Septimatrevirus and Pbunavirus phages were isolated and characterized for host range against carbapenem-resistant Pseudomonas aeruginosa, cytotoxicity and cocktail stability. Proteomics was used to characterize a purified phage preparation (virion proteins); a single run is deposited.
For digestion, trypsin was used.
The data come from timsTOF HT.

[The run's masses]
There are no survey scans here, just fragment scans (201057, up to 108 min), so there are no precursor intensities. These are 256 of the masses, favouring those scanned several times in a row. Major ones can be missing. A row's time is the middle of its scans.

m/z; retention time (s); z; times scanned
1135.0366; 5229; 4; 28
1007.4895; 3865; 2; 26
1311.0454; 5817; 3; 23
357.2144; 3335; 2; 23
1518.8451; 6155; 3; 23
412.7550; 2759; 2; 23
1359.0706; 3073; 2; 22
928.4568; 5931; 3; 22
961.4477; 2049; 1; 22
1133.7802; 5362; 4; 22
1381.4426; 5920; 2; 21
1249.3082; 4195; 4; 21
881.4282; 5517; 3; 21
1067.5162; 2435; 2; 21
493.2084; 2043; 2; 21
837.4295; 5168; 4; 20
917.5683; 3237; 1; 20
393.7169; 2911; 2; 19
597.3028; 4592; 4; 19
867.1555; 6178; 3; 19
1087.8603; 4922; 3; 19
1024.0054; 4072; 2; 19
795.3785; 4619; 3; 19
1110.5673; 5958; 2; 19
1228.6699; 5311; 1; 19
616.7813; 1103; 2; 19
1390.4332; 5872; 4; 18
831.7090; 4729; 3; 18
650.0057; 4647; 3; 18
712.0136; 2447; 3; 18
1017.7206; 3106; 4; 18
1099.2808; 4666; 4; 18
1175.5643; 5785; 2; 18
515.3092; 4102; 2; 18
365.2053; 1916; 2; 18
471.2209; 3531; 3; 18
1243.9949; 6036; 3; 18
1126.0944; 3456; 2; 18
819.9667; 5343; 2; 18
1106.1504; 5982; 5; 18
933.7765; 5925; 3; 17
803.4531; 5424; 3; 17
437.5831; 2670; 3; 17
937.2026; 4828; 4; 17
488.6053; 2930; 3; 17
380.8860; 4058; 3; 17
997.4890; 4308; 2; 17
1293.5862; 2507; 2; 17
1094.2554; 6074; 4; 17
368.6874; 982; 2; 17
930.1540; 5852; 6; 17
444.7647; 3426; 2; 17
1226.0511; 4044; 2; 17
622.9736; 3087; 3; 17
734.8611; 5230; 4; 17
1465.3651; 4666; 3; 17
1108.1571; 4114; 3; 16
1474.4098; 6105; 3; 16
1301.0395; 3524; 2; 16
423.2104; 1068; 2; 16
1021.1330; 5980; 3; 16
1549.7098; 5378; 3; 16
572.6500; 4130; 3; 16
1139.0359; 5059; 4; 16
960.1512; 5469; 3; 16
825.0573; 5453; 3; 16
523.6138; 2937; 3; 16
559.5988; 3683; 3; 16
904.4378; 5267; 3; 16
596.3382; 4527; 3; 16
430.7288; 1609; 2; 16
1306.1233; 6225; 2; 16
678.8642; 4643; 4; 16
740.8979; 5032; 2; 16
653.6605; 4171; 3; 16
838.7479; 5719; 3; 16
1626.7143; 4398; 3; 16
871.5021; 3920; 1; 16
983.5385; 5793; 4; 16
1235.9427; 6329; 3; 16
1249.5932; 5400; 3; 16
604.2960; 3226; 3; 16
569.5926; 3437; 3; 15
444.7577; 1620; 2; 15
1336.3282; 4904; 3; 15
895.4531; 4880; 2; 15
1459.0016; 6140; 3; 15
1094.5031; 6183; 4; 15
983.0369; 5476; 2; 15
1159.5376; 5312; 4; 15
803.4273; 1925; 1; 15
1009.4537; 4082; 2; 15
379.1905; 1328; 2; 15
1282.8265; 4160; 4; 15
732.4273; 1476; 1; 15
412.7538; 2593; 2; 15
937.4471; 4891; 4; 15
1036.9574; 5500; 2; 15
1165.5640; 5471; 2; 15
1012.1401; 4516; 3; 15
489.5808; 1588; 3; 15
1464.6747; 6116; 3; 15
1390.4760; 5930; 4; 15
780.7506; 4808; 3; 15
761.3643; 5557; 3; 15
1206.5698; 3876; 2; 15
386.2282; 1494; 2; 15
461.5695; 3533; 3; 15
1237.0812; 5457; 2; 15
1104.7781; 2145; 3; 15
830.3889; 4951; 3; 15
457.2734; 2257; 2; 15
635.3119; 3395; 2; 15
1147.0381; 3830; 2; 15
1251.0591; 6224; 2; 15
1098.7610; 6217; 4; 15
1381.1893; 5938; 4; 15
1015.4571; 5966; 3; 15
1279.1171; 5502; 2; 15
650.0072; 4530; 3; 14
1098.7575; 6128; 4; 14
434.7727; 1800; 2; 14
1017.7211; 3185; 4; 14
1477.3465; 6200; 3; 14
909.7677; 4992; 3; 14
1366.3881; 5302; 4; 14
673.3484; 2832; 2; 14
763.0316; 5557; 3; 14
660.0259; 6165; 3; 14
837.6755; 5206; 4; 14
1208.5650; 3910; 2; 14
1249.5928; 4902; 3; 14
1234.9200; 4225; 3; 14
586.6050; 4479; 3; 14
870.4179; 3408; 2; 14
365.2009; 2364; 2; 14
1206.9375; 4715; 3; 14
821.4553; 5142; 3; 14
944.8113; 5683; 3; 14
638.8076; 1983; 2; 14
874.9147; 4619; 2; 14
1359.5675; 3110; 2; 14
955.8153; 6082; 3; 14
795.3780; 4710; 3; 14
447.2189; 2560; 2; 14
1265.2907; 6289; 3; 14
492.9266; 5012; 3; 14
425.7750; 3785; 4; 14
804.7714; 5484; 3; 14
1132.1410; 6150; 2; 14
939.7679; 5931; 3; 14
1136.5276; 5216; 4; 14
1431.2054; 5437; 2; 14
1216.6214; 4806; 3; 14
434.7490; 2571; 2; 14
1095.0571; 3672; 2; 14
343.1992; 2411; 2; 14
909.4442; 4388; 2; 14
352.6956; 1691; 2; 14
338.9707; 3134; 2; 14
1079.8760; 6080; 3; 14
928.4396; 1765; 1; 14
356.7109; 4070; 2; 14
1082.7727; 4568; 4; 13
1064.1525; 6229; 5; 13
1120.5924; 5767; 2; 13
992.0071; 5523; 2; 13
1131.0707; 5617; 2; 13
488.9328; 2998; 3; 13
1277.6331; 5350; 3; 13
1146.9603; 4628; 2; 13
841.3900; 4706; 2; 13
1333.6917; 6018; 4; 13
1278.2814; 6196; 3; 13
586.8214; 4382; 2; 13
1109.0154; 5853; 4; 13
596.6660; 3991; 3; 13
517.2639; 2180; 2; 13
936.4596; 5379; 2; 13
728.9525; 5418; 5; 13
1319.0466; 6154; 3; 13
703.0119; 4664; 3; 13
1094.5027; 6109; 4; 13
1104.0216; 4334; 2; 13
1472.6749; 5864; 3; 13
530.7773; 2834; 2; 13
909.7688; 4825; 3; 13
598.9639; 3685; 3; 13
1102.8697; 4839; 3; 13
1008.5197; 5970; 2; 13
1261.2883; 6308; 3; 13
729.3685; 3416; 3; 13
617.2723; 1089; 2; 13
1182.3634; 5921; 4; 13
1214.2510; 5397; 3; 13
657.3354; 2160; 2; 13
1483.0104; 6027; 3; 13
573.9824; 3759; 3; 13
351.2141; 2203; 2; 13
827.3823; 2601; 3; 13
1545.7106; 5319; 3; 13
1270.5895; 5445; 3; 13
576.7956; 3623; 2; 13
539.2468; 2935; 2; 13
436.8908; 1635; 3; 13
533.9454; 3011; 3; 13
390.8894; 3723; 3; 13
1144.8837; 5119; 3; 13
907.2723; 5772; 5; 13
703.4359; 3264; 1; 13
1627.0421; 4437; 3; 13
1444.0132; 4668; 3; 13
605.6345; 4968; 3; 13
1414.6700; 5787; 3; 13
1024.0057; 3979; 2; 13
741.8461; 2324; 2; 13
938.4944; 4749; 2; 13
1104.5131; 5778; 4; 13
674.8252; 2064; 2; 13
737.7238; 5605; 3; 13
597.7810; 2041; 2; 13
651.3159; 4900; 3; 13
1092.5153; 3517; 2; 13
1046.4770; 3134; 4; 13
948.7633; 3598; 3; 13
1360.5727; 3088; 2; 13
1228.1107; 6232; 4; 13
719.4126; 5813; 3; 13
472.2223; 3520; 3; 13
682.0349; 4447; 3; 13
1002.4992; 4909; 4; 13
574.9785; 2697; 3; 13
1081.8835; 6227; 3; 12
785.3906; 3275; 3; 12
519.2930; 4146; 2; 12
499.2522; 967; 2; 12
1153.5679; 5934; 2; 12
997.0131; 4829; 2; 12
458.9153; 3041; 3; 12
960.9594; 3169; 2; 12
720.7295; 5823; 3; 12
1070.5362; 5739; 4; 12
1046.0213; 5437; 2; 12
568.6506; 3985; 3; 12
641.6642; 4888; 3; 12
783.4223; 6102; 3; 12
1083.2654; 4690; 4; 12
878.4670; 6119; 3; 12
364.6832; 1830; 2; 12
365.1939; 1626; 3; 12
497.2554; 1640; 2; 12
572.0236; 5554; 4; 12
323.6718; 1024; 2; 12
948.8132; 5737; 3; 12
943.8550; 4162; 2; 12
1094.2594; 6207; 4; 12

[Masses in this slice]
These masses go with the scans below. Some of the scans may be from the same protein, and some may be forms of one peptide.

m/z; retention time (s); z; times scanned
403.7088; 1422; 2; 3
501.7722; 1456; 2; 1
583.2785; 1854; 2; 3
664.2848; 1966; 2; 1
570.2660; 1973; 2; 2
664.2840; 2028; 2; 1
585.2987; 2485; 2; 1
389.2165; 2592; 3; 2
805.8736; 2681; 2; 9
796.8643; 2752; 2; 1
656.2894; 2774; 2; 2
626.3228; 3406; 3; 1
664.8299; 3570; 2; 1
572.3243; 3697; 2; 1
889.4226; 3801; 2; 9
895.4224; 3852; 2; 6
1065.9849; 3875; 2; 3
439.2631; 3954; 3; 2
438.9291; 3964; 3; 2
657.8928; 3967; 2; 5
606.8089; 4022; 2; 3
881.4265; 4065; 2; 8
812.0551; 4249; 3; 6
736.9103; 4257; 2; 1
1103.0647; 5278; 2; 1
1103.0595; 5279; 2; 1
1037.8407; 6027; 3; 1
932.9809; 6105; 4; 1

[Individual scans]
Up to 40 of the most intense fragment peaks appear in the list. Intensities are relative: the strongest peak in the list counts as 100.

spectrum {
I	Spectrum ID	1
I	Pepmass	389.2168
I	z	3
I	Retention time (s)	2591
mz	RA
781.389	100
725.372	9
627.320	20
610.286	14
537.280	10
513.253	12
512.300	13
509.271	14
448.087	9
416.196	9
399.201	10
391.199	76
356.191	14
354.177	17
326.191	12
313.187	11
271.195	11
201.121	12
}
Candidate peptides:
#1 TAVIGPDLSHR [90%]
Fragment annotation: 512.300 (y4); 627.320 (y5 +D); 781.389 (y7 +GP); 391.199 (y7++); 610.286 (y5-NH3); 354.177 (y6-NH3++); 201.121 (int(LS))

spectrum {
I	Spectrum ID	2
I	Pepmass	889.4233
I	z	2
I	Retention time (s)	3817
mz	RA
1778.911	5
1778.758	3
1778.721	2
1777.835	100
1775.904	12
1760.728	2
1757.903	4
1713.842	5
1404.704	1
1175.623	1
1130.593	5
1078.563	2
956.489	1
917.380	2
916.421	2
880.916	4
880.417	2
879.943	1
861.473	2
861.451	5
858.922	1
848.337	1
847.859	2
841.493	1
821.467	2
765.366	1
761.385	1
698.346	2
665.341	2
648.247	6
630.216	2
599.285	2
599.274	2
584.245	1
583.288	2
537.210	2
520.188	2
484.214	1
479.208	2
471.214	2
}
Candidate peptides:
#1 WGEM(+15.99)QPTAPVFAAGGSR [90%]
Fragment annotation: 665.341 (y7); 861.451 (y9 +PV); 1130.593 (y12 +PTA); 520.188 (b4); 648.247 (b5 +Q); 917.380 (b8 +PTA); 584.245 (b5-CH4SO); 880.417 (precursor-H2O++); 880.916 (precursor-NH3++); 1777.835 (precursor)

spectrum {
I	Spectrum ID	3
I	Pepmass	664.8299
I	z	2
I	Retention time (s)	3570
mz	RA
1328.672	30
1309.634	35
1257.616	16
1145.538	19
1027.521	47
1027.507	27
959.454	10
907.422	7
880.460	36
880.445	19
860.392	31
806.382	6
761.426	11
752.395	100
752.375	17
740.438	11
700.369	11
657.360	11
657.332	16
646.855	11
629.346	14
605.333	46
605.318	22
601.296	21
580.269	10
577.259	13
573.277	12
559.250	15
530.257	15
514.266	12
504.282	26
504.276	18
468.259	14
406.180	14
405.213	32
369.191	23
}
Candidate peptides:
#1 ATEFQFTVTER [99%]
Fragment annotation: 405.213 (y3 +TER); 504.276 (y4 +V); 605.318 (y5 +T); 752.395 (y6 +F); 880.445 (y7 +Q); 1027.521 (y8 +F); 514.266 (y8++); 1257.616 (y10 +TE); 577.259 (b5); 559.250 (b5-H2O); 907.422 (b8-NH3)

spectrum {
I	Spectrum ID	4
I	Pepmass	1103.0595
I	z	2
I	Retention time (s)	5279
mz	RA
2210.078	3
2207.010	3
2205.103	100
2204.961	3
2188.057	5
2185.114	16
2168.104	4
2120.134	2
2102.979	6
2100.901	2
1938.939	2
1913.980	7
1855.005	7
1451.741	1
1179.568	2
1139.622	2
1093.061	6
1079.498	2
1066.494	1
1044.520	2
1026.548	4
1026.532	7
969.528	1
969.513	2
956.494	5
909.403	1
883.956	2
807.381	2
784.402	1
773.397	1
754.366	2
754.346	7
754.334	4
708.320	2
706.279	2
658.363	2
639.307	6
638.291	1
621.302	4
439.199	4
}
Candidate peptides:
#1 YQFTVDPTNIGPVDSPLWR [99%]
Fragment annotation: 658.363 (y5); 773.397 (y6 +D); 969.513 (y8 +PV); 1026.532 (y9 +G); 1139.622 (y10 +I); 1451.741 (y13 +PTN); 883.956 (y16++ +TVD); 1913.980 (y17 +F); 439.199 (b3 +YQF); 639.307 (b5 +TV); 754.346 (b6 +D); 1066.494 (b9 +PTN); 1179.568 (b10 +I); 621.302 (b5-H2O); 2205.103 (precursor)

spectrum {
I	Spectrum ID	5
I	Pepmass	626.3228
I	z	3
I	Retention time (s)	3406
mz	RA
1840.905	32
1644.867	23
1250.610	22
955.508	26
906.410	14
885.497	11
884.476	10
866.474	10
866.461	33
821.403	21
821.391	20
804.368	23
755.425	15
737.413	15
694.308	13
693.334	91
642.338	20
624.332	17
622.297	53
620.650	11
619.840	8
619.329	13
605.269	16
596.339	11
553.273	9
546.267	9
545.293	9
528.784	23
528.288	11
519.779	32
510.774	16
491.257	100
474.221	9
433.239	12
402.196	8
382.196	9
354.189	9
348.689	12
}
Candidate peptides:
#1 EVDKGIIEATQAMGASTR [90%]
Fragment annotation: 491.257 (y5); 622.297 (y6 +M); 693.334 (y7 +A); 821.391 (y8 +Q); 642.338 (b6); 755.425 (b7 +I); 884.476 (b8 +E); 955.508 (b9 +A); 528.784 (b10++ +T); 605.269 (y6-NH3); 804.368 (y8-NH3); 402.196 (y8-H2O++); 624.332 (b6-H2O); 737.413 (b7-H2O); 866.461 (b8-H2O); 519.779 (b10-H2O++); 619.329 (b12-H2O++); 620.650 (precursor-NH3+++)

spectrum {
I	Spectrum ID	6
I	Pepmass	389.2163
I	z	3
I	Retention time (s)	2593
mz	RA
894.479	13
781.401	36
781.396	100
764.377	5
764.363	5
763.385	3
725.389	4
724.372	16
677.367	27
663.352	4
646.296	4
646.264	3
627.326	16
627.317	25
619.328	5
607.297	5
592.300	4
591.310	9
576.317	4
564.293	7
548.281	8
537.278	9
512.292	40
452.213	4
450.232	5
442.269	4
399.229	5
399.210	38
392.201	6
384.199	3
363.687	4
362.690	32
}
Same precursor as scan 1 and at about the same time. Recurring here: that scan's y4, y5 and y7.
Candidate peptides:
#1 TAVIGPDLSHR [99%]
Fragment annotation: 399.210 (y3 +SHR); 512.292 (y4 +L); 627.317 (y5 +D); 724.372 (y6 +P); 362.690 (y6++); 781.396 (y7 +G); 894.479 (y8 +I); 442.269 (b5); 763.385 (y7-H2O); 764.363 (y7-NH3)

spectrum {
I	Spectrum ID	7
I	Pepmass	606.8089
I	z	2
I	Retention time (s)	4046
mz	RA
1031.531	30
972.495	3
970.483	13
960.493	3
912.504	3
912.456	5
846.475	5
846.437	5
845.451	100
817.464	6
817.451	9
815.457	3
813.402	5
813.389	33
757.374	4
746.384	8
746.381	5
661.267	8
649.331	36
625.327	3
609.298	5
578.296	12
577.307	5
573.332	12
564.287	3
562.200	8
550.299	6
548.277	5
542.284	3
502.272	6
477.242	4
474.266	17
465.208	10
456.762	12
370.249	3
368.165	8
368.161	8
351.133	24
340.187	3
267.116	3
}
Candidate peptides:
#1 TPEHIAPVWY [99%]
Fragment annotation: 368.161 (y2 +WY); 564.287 (y4 +PV); 465.208 (b4); 578.296 (b5 +I); 649.331 (b6 +A); 746.384 (b7 +P); 845.451 (b8 +V); 1031.531 (b9 +W); 550.299 (a5)

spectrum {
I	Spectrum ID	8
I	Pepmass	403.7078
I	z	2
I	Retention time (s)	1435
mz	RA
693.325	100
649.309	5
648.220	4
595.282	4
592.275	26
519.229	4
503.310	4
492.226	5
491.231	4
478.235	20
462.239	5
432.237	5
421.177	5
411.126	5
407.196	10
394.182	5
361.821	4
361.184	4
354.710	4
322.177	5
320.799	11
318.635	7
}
Candidate peptides:
#1 ITNAMEK [98%]
Fragment annotation: 407.196 (y3 +MEK); 478.235 (y4 +A); 592.275 (y5 +N); 693.325 (y6 +T)

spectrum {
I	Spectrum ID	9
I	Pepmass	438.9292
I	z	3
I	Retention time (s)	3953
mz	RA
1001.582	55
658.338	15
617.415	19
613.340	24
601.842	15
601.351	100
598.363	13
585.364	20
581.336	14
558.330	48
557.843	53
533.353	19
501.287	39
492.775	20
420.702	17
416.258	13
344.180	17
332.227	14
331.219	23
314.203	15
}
Candidate peptides:
#1 ISLITLEVDRR [90%]
Fragment annotation: 331.219 (y2 +RR); 1001.582 (y8); 501.287 (y8++); 557.843 (y9++ +L); 601.351 (y10++ +S); 314.203 (b3 +ISL); 492.775 (y8-NH3++); 344.180 (int(TLE))

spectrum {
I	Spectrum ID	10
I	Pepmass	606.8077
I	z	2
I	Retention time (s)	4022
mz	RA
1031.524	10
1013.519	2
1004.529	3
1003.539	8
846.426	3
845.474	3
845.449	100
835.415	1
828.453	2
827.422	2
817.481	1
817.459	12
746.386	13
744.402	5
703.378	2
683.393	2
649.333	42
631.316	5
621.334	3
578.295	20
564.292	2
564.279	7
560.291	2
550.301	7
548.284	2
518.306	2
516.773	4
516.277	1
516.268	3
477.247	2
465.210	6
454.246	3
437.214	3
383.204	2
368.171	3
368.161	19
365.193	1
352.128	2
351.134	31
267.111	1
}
Same precursor as scan 7 and at about the same time. Shared peaks include scan 7's b4, b5, b6, b7, b8, b9, y2 and y4.
Candidate peptides:
#1 TPEHIAPVWY [99%]
Fragment annotation: 368.161 (y2 +WY); 564.279 (y4 +PV); 465.210 (b4); 578.295 (b5 +I); 649.333 (b6 +A); 746.386 (b7 +P); 845.449 (b8 +V); 1031.524 (b9 +W); 516.268 (b9++); 560.291 (b5-H2O); 631.316 (b6-H2O); 1013.519 (b9-H2O); 437.214 (a4); 550.301 (a5); 621.334 (a6); 817.459 (a8); 1003.539 (a9); 267.111 (int(EH)); 454.246 (int(APVW)); 477.247 (int(PEHI)); 548.284 (int(PEHIA))

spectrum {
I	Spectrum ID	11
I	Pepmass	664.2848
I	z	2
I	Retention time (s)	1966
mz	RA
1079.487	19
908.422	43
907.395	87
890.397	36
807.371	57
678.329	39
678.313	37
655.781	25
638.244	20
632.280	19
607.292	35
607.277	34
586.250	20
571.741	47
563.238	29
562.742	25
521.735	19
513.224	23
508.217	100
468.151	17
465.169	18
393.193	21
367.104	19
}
Candidate peptides:
#1 GQSM(+15.99)TEAVDSMR [99%]
Fragment annotation: 393.193 (y3 +SMR); 508.217 (y4 +D); 607.292 (y5 +V); 678.329 (y6 +A); 807.371 (y7 +E); 908.422 (y8 +T); 571.741 (y10++ +SM(+15.99)); 890.397 (y8-H2O); 562.742 (y10-H2O++); 563.238 (y10-NH3++); 586.250 (b6-CH4SO); 655.781 (precursor-NH3++); 465.169 (int(SM(+15.99)TE))

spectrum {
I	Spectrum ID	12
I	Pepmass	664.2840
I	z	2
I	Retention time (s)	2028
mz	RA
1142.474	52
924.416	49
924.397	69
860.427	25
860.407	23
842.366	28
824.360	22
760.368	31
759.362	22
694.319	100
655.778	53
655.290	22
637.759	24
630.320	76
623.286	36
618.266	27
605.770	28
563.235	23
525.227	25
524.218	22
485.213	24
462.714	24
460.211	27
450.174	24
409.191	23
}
Candidate peptides:
#1 GQSMTEAVDSM(+15.99)R [99%]
Fragment annotation: 409.191 (y3 +SM(+15.99)R); 524.218 (y4 +D); 623.286 (y5 +V); 694.319 (y6 +A); 924.416 (y8 +TE); 462.714 (y8++); 1142.474 (y10 +SM); 563.235 (y10-NH3++); 655.290 (precursor-H2O++); 655.778 (precursor-NH3++)

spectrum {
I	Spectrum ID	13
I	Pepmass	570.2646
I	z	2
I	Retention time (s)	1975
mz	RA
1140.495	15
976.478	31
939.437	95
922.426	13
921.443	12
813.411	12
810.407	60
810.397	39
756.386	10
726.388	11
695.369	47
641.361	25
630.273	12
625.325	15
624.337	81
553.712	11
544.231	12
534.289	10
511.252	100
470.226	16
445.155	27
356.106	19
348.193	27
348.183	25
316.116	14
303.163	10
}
Candidate peptides:
#1 AEEDALYNSK [99%]
Fragment annotation: 348.183 (y3 +NSK); 511.252 (y4 +Y); 624.337 (y5 +L); 695.369 (y6 +A); 348.193 (y6++); 810.397 (y7 +D); 939.437 (y8 +E); 470.226 (y8++); 445.155 (b4); 921.443 (y8-H2O); 922.426 (y8-NH3)

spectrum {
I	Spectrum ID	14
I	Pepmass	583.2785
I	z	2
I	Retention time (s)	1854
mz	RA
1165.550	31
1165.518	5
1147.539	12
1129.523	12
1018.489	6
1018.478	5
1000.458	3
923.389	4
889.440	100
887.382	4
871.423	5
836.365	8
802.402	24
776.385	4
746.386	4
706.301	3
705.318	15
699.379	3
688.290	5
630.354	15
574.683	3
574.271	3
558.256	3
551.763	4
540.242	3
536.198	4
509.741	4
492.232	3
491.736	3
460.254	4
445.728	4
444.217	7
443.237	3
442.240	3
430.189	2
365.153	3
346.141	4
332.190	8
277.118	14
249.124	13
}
Candidate peptides:
#1 FESGDGIQANK [99%]
Fragment annotation: 332.190 (y3 +ANK); 460.254 (y4 +Q); 630.354 (y6 +GI); 802.402 (y8 +GD); 889.440 (y9 +S); 1018.478 (y10 +E); 509.741 (y10++); 277.118 (b2 +FE); 536.198 (b5 +SGD); 706.301 (b7 +GI); 442.240 (y4-H2O); 871.423 (y9-H2O); 1000.458 (y10-H2O); 346.141 (b3-H2O); 688.290 (b7-H2O); 887.382 (b9-H2O); 249.124 (a2); 574.271 (precursor-H2O++); 1165.550 (precursor)

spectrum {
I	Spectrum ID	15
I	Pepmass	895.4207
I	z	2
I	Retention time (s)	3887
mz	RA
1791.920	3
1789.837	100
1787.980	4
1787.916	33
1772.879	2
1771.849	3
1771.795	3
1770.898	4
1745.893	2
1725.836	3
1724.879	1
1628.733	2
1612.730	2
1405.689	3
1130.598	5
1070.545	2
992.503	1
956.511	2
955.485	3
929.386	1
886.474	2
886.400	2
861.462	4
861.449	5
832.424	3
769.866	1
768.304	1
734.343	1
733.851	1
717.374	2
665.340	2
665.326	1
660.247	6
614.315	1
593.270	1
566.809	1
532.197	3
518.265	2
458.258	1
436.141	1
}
Candidate peptides:
#1 (+27.99)-WGEMQPTAPVFAAGGSR [35%]
Fragment annotation: 518.265 (y6); 665.340 (y7 +F); 861.462 (y9 +PV); 1130.598 (y12 +PTA); 660.247 (b5); 929.386 (b8 +PTA); 1789.837 (precursor)

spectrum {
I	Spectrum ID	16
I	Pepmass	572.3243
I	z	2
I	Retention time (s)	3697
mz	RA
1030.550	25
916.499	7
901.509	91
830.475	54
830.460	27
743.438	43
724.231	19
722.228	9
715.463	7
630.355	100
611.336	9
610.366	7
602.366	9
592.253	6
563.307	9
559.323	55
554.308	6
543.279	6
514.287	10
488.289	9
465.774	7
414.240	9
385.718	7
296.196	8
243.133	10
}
Candidate peptides:
#1 LEASLAALEAR [99%]
Fragment annotation: 488.289 (y4); 559.323 (y5 +A); 630.355 (y6 +A); 743.438 (y7 +L); 830.475 (y8 +S); 901.509 (y9 +A); 1030.550 (y10 +E); 243.133 (b2 +LE); 514.287 (b5 +ASL); 563.307 (precursor-H2O++)

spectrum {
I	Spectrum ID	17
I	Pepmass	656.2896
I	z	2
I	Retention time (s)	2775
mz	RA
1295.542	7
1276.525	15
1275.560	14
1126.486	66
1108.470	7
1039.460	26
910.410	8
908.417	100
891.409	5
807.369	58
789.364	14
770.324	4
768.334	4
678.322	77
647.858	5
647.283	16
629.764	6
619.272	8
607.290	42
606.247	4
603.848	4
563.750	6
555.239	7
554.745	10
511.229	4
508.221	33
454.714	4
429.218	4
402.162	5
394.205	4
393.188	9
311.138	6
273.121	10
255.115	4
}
Against scan 12, this peptide measures about 15.99 Da lighter. Shifted by that mass, divided by the ion's charge: that scan's y4 to 508.221, y5 to 607.290, y6 to 678.322, y8 to 908.417, y8++ to 454.714.
Candidate peptides:
#1 GQSMTEAVDSMR [99%]
Fragment annotation: 508.221 (y4); 607.290 (y5 +V); 678.322 (y6 +A); 807.369 (y7 +E); 908.417 (y8 +T); 454.714 (y8++); 1039.460 (y9 +M); 1126.486 (y10 +S); 563.750 (y10++); 273.121 (b3 +GQS); 789.364 (y7-H2O); 511.229 (y9-H2O++); 1108.470 (y10-H2O); 554.745 (y10-H2O++); 555.239 (y10-NH3++); 619.272 (y11-NH3++); 647.283 (precursor-H2O++)

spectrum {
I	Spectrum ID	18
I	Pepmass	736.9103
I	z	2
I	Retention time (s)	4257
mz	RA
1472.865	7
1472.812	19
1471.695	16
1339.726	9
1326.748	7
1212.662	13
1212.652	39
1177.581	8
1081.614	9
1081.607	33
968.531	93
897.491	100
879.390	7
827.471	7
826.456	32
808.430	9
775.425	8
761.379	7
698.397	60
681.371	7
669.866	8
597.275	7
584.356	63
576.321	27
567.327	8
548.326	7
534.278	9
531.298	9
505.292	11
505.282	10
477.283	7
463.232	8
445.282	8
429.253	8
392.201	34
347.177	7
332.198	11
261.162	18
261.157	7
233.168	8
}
Candidate peptides:
#1 FLMLAAQNPALQR [99%]
Fragment annotation: 584.356 (y5); 698.397 (y6 +N); 826.456 (y7 +Q); 897.491 (y8 +A); 968.531 (y9 +A); 1081.614 (y10 +L); 1212.652 (y11 +M); 261.162 (b2 +FL); 392.201 (b3 +M); 505.282 (b4 +L); 576.321 (b5 +A); 775.425 (b7 +AQ); 567.327 (y5-NH3); 681.371 (y6-NH3); 233.168 (a2); 548.326 (a5); 1472.812 (precursor); 429.253 (int(LMLA))

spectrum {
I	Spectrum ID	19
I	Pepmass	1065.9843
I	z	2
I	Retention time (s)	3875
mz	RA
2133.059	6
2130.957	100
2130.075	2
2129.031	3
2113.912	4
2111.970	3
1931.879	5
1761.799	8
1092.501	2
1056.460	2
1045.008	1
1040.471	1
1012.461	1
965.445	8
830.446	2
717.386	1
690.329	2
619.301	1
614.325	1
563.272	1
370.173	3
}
Candidate peptides:
#1 SNPAPSDEQIEAAMAGNIC(+57.02)R [90%]
Fragment annotation: 619.301 (y5); 1092.501 (y10); 1761.799 (y16); 965.445 (y18++ +PA); 370.173 (b4); 2130.957 (precursor)

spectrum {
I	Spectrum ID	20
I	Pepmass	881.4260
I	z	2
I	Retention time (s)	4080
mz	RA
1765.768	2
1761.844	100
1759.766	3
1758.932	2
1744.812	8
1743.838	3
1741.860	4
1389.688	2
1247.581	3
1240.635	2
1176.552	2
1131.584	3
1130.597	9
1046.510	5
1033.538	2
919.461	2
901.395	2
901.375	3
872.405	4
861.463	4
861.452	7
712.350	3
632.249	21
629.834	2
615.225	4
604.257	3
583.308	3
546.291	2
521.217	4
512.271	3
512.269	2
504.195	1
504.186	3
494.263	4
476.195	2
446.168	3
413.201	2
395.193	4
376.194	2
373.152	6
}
Against scan 2, this peptide measures about 15.99 Da lighter. The peaks in common include scan 2's y9 and y12. Moved by the same mass: scan 2's b4 to 504.195, b5 to 632.249, b8 to 901.395.
Candidate peptides:
#1 WGEMQPTAPVFAAGGSR [90%]
Fragment annotation: 376.194 (y4); 861.463 (y9); 1033.538 (y11 +TA); 1130.597 (y12 +P); 629.834 (y13++ +Q); 1389.688 (y14 +M); 373.152 (b3 +WGE); 504.195 (b4 +M); 632.249 (b5 +Q); 901.395 (b8 +PTA); 1240.635 (y13-H2O); 615.225 (b5-NH3); 476.195 (a4); 604.257 (a5); 872.405 (precursor-H2O++); 1761.844 (precursor); 446.168 (int(GEMQ))

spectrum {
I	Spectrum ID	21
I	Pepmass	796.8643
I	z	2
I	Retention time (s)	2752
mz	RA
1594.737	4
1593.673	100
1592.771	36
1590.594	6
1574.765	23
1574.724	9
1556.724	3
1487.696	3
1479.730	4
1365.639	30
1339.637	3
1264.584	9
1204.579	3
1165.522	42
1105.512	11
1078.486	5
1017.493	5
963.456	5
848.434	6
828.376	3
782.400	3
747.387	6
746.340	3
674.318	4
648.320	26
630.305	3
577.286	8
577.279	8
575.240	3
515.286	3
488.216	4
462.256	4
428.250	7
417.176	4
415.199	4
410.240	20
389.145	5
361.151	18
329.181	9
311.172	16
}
Candidate peptides:
#1 AD(-18.01)GYVSSGYYGSGVTK [35%]
Fragment annotation: 1105.512 (y11); 1204.579 (y12 +V); 389.145 (b4); 488.216 (b5 +V); 575.240 (b6 +S); 361.151 (a4)

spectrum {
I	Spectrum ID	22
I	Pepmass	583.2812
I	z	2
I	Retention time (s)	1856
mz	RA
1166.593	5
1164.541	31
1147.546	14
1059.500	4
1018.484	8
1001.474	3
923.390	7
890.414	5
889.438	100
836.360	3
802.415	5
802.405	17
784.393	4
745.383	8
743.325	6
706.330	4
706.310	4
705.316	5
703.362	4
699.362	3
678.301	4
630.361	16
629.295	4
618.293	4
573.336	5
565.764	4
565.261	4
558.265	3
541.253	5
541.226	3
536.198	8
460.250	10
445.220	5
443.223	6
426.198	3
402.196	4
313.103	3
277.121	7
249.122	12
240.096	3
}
The same precursor as scan 14 and at about the same time. Recurring here: that scan's b2, b5, b7, y4, y6, y8, y9 and y10.
Candidate peptides:
#1 FESGDGIQANK [99%]
Fragment annotation: 460.250 (y4); 573.336 (y5 +I); 630.361 (y6 +G); 745.383 (y7 +D); 802.405 (y8 +G); 889.438 (y9 +S); 445.220 (y9++); 1018.484 (y10 +E); 277.121 (b2 +FE); 536.198 (b5 +SGD); 706.310 (b7 +GI); 443.223 (y4-NH3); 784.393 (y8-H2O); 249.122 (a2)

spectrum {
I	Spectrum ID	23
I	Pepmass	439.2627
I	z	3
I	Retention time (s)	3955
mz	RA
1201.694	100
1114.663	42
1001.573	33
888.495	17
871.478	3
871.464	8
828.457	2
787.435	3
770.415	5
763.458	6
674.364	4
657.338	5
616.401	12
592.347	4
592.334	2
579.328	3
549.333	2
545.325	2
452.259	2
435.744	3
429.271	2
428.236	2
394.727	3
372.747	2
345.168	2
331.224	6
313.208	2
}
Candidate peptides:
#1 ISLITLEVDRR as its M+1 isotope [99%]
Fragment annotation: 331.224 (y2 +RR); 545.325 (y4 +VD); 674.364 (y5 +E); 787.435 (y6 +L); 888.495 (y7 +T); 1001.573 (y8 +I); 1114.663 (y9 +L); 1201.694 (y10 +S); 428.236 (y3-H2O); 657.338 (y5-NH3); 770.415 (y6-NH3); 871.464 (y7-NH3); 435.744 (y7-H2O++); 549.333 (y9-NH3++); 592.347 (y10-H2O++)

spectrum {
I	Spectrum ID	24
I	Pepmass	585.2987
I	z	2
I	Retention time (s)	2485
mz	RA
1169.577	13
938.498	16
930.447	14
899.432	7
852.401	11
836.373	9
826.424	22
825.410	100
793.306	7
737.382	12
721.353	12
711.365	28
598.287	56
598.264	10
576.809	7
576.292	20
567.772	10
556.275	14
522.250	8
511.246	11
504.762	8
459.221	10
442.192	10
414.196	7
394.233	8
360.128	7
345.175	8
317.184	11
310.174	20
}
Candidate peptides:
#1 SGSINLSNSYK [99%]
Fragment annotation: 310.174 (y2 +YK); 511.246 (y4 +NS); 598.287 (y5 +S); 711.365 (y6 +L); 825.410 (y7 +N); 938.498 (y8 +I); 345.175 (b4); 459.221 (b5 +N); 504.762 (y9-NH3++); 442.192 (b5-NH3); 317.184 (a4); 576.292 (precursor-H2O++); 1169.577 (precursor)

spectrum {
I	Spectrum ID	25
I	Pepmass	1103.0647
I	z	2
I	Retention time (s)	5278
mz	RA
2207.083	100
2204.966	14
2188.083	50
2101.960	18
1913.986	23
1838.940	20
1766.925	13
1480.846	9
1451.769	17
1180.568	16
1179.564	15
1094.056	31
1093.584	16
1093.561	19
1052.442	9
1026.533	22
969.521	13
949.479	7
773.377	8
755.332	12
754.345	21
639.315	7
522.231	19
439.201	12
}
Same precursor as scan 4 and at about the same time. Recurring here: scan 4's b3, b5, b6, b10, y8, y9, y13 and y17.
Candidate peptides:
#1 YQFTVDPTNIGPVDSPLWR [90%]
Fragment annotation: 969.521 (y8); 1026.533 (y9 +G); 1451.769 (y13); 1766.925 (y16 +TVD); 1913.986 (y17 +F); 439.201 (b3 +YQF); 639.315 (b5 +TV); 754.345 (b6 +D); 1179.564 (b10); 522.231 (b4-H2O); 1094.056 (precursor-H2O++); 1180.568 (b10 isotope)

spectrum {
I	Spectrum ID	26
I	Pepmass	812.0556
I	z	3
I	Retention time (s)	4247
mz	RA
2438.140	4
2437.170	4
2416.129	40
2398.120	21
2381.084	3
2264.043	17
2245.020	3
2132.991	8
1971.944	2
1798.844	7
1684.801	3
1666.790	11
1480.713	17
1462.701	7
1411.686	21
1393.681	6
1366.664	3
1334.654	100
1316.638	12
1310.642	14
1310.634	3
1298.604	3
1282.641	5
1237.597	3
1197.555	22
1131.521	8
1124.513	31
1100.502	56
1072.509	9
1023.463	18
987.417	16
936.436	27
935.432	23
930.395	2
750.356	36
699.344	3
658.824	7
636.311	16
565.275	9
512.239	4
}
Candidate peptides: unassigned

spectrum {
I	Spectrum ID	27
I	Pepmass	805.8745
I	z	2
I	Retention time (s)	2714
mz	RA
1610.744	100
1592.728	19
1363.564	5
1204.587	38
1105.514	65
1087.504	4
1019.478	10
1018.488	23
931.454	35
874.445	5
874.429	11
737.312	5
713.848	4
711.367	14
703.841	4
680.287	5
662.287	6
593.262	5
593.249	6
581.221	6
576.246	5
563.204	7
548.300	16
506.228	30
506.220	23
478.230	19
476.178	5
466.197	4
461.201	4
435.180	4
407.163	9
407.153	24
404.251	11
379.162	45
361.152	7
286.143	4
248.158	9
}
Candidate peptides:
#1 ADGYVSSGYYGSGVTK [99%]
Fragment annotation: 248.158 (y2 +TK); 404.251 (y4 +GV); 548.300 (y6 +GS); 711.367 (y7 +Y); 874.429 (y8 +Y); 931.454 (y9 +G); 1018.488 (y10 +S); 1105.514 (y11 +S); 1204.587 (y12 +V); 407.153 (b4); 506.228 (b5 +V); 593.262 (b6 +S); 680.287 (b7 +S); 737.312 (b8 +G); 1363.564 (b14); 1087.504 (y11-H2O); 703.841 (y14-H2O++); 662.287 (b7-H2O); 379.162 (a4); 478.230 (a5)

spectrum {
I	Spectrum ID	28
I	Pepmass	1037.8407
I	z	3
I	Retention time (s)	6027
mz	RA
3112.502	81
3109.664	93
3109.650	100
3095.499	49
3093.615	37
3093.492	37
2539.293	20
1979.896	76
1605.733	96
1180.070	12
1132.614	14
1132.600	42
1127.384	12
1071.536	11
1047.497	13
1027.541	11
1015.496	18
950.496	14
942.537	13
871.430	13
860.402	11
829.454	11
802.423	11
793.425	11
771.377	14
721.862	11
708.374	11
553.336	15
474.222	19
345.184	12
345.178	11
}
Candidate peptides:
#1 LPQITFDGFLPYNPGGM(+15.99)QFTYGTEFVR [60%]
Fragment annotation: 708.374 (y6); 871.430 (y7 +Y); 1605.733 (y14); 860.402 (y15++ +N); 1979.896 (y17 +PY); 553.336 (b5); 1132.600 (b10)

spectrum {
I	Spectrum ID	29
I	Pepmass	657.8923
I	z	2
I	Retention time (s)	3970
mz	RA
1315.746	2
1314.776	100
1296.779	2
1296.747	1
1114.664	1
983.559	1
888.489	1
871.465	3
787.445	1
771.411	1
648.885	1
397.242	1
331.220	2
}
Candidate peptides:
#1 ISLITLEVDRR [90%]
Fragment annotation: 331.220 (y2 +RR); 787.445 (y6); 888.489 (y7 +T); 1114.664 (y9 +LI); 871.465 (y7-NH3); 983.559 (y8-H2O); 648.885 (precursor-H2O++); 1314.776 (precursor)

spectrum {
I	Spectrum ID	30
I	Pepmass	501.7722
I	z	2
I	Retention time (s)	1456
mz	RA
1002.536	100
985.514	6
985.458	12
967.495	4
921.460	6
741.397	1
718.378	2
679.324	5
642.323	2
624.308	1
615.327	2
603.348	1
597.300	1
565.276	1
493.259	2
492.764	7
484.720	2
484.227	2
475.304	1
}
Candidate peptides:
#1 QRDELVSR [90%]
Fragment annotation: 603.348 (y5); 718.378 (y6 +D); 642.323 (b5); 741.397 (b6 +V); 624.308 (b5-H2O); 492.764 (precursor-H2O++); 493.259 (precursor-NH3++); 1002.536 (precursor)

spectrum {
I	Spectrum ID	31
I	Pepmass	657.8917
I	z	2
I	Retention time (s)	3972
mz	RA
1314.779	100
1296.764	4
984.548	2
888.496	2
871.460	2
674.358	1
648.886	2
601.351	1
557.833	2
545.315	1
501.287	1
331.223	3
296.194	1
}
The same neutral mass as scan 9, at another charge and at about the same time. The peaks in common include scan 9's y2, y8++, y9++ and y10++.
Candidate peptides:
#1 ISLITLEVDRR [90%]
Fragment annotation: 331.223 (y2 +RR); 545.315 (y4 +VD); 674.358 (y5 +E); 888.496 (y7 +TL); 501.287 (y8++ +I); 557.833 (y9++ +L); 601.351 (y10++ +S); 984.548 (b9); 871.460 (y7-NH3); 296.194 (b3-H2O); 648.886 (precursor-H2O++); 1314.779 (precursor)

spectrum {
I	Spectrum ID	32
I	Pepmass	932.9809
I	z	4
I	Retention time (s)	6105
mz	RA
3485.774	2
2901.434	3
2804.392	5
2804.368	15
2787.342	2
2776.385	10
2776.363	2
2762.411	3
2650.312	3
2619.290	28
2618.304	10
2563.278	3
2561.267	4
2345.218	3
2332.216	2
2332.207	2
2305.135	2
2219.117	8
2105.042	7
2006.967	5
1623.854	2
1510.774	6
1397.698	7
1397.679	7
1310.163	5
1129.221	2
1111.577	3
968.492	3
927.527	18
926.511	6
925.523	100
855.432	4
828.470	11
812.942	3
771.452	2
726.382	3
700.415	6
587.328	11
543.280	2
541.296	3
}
Candidate peptides:
#1 LEGAGQGIELISNDLLVDIHEQSEGWPGAINQVAR [90%]
Fragment annotation: 587.328 (y5); 700.415 (y6 +I); 771.452 (y7 +A); 828.470 (y8 +G); 925.523 (y9 +P); 2006.967 (y18); 2219.117 (y20 +LV); 2332.207 (y21 +L); 726.382 (b8); 855.432 (b9 +E); 968.492 (b10 +L); 1397.698 (b14); 1510.774 (b15 +L); 1623.854 (b16 +L); 2345.218 (b22); 2561.267 (b24 +SE); 2618.304 (b25 +G); 2804.368 (b26 +W); 2901.434 (b27 +P); 2787.342 (b26-NH3); 2776.385 (a26); 2619.290 (b25 isotope)

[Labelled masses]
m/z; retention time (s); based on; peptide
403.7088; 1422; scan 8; ITNAMEK
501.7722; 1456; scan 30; QRDELVSR
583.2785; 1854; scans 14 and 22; FESGDGIQANK
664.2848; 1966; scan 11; GQSM(+15.99)TEAVDSMR
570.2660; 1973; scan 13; AEEDALYNSK
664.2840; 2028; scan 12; GQSMTEAVDSM(+15.99)R
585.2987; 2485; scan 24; SGSINLSNSYK
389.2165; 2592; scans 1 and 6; TAVIGPDLSHR
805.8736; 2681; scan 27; ADGYVSSGYYGSGVTK
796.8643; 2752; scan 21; AD(-18.01)GYVSSGYYGSGVTK (only a guess)
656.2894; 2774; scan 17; GQSMTEAVDSMR
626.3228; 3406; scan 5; EVDKGIIEATQAMGASTR
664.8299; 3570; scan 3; ATEFQFTVTER
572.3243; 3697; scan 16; LEASLAALEAR
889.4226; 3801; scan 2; WGEM(+15.99)QPTAPVFAAGGSR
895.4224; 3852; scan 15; (+27.99)-WGEMQPTAPVFAAGGSR (only a guess)
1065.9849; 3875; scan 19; SNPAPSDEQIEAAMAGNIC(+57.02)R
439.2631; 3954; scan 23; ISLITLEVDRR as its M+1 isotope
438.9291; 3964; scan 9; ISLITLEVDRR
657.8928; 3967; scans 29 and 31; ISLITLEVDRR
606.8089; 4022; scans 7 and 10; TPEHIAPVWY
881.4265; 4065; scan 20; WGEMQPTAPVFAAGGSR
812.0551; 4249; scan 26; unknown
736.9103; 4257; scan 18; FLMLAAQNPALQR
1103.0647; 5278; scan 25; YQFTVDPTNIGPVDSPLWR
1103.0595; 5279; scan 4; YQFTVDPTNIGPVDSPLWR
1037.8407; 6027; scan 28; LPQITFDGFLPYNPGGM(+15.99)QFTYGTEFVR (uncertain)
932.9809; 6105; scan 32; LEGAGQGIELISNDLLVDIHEQSEGWPGAINQVAR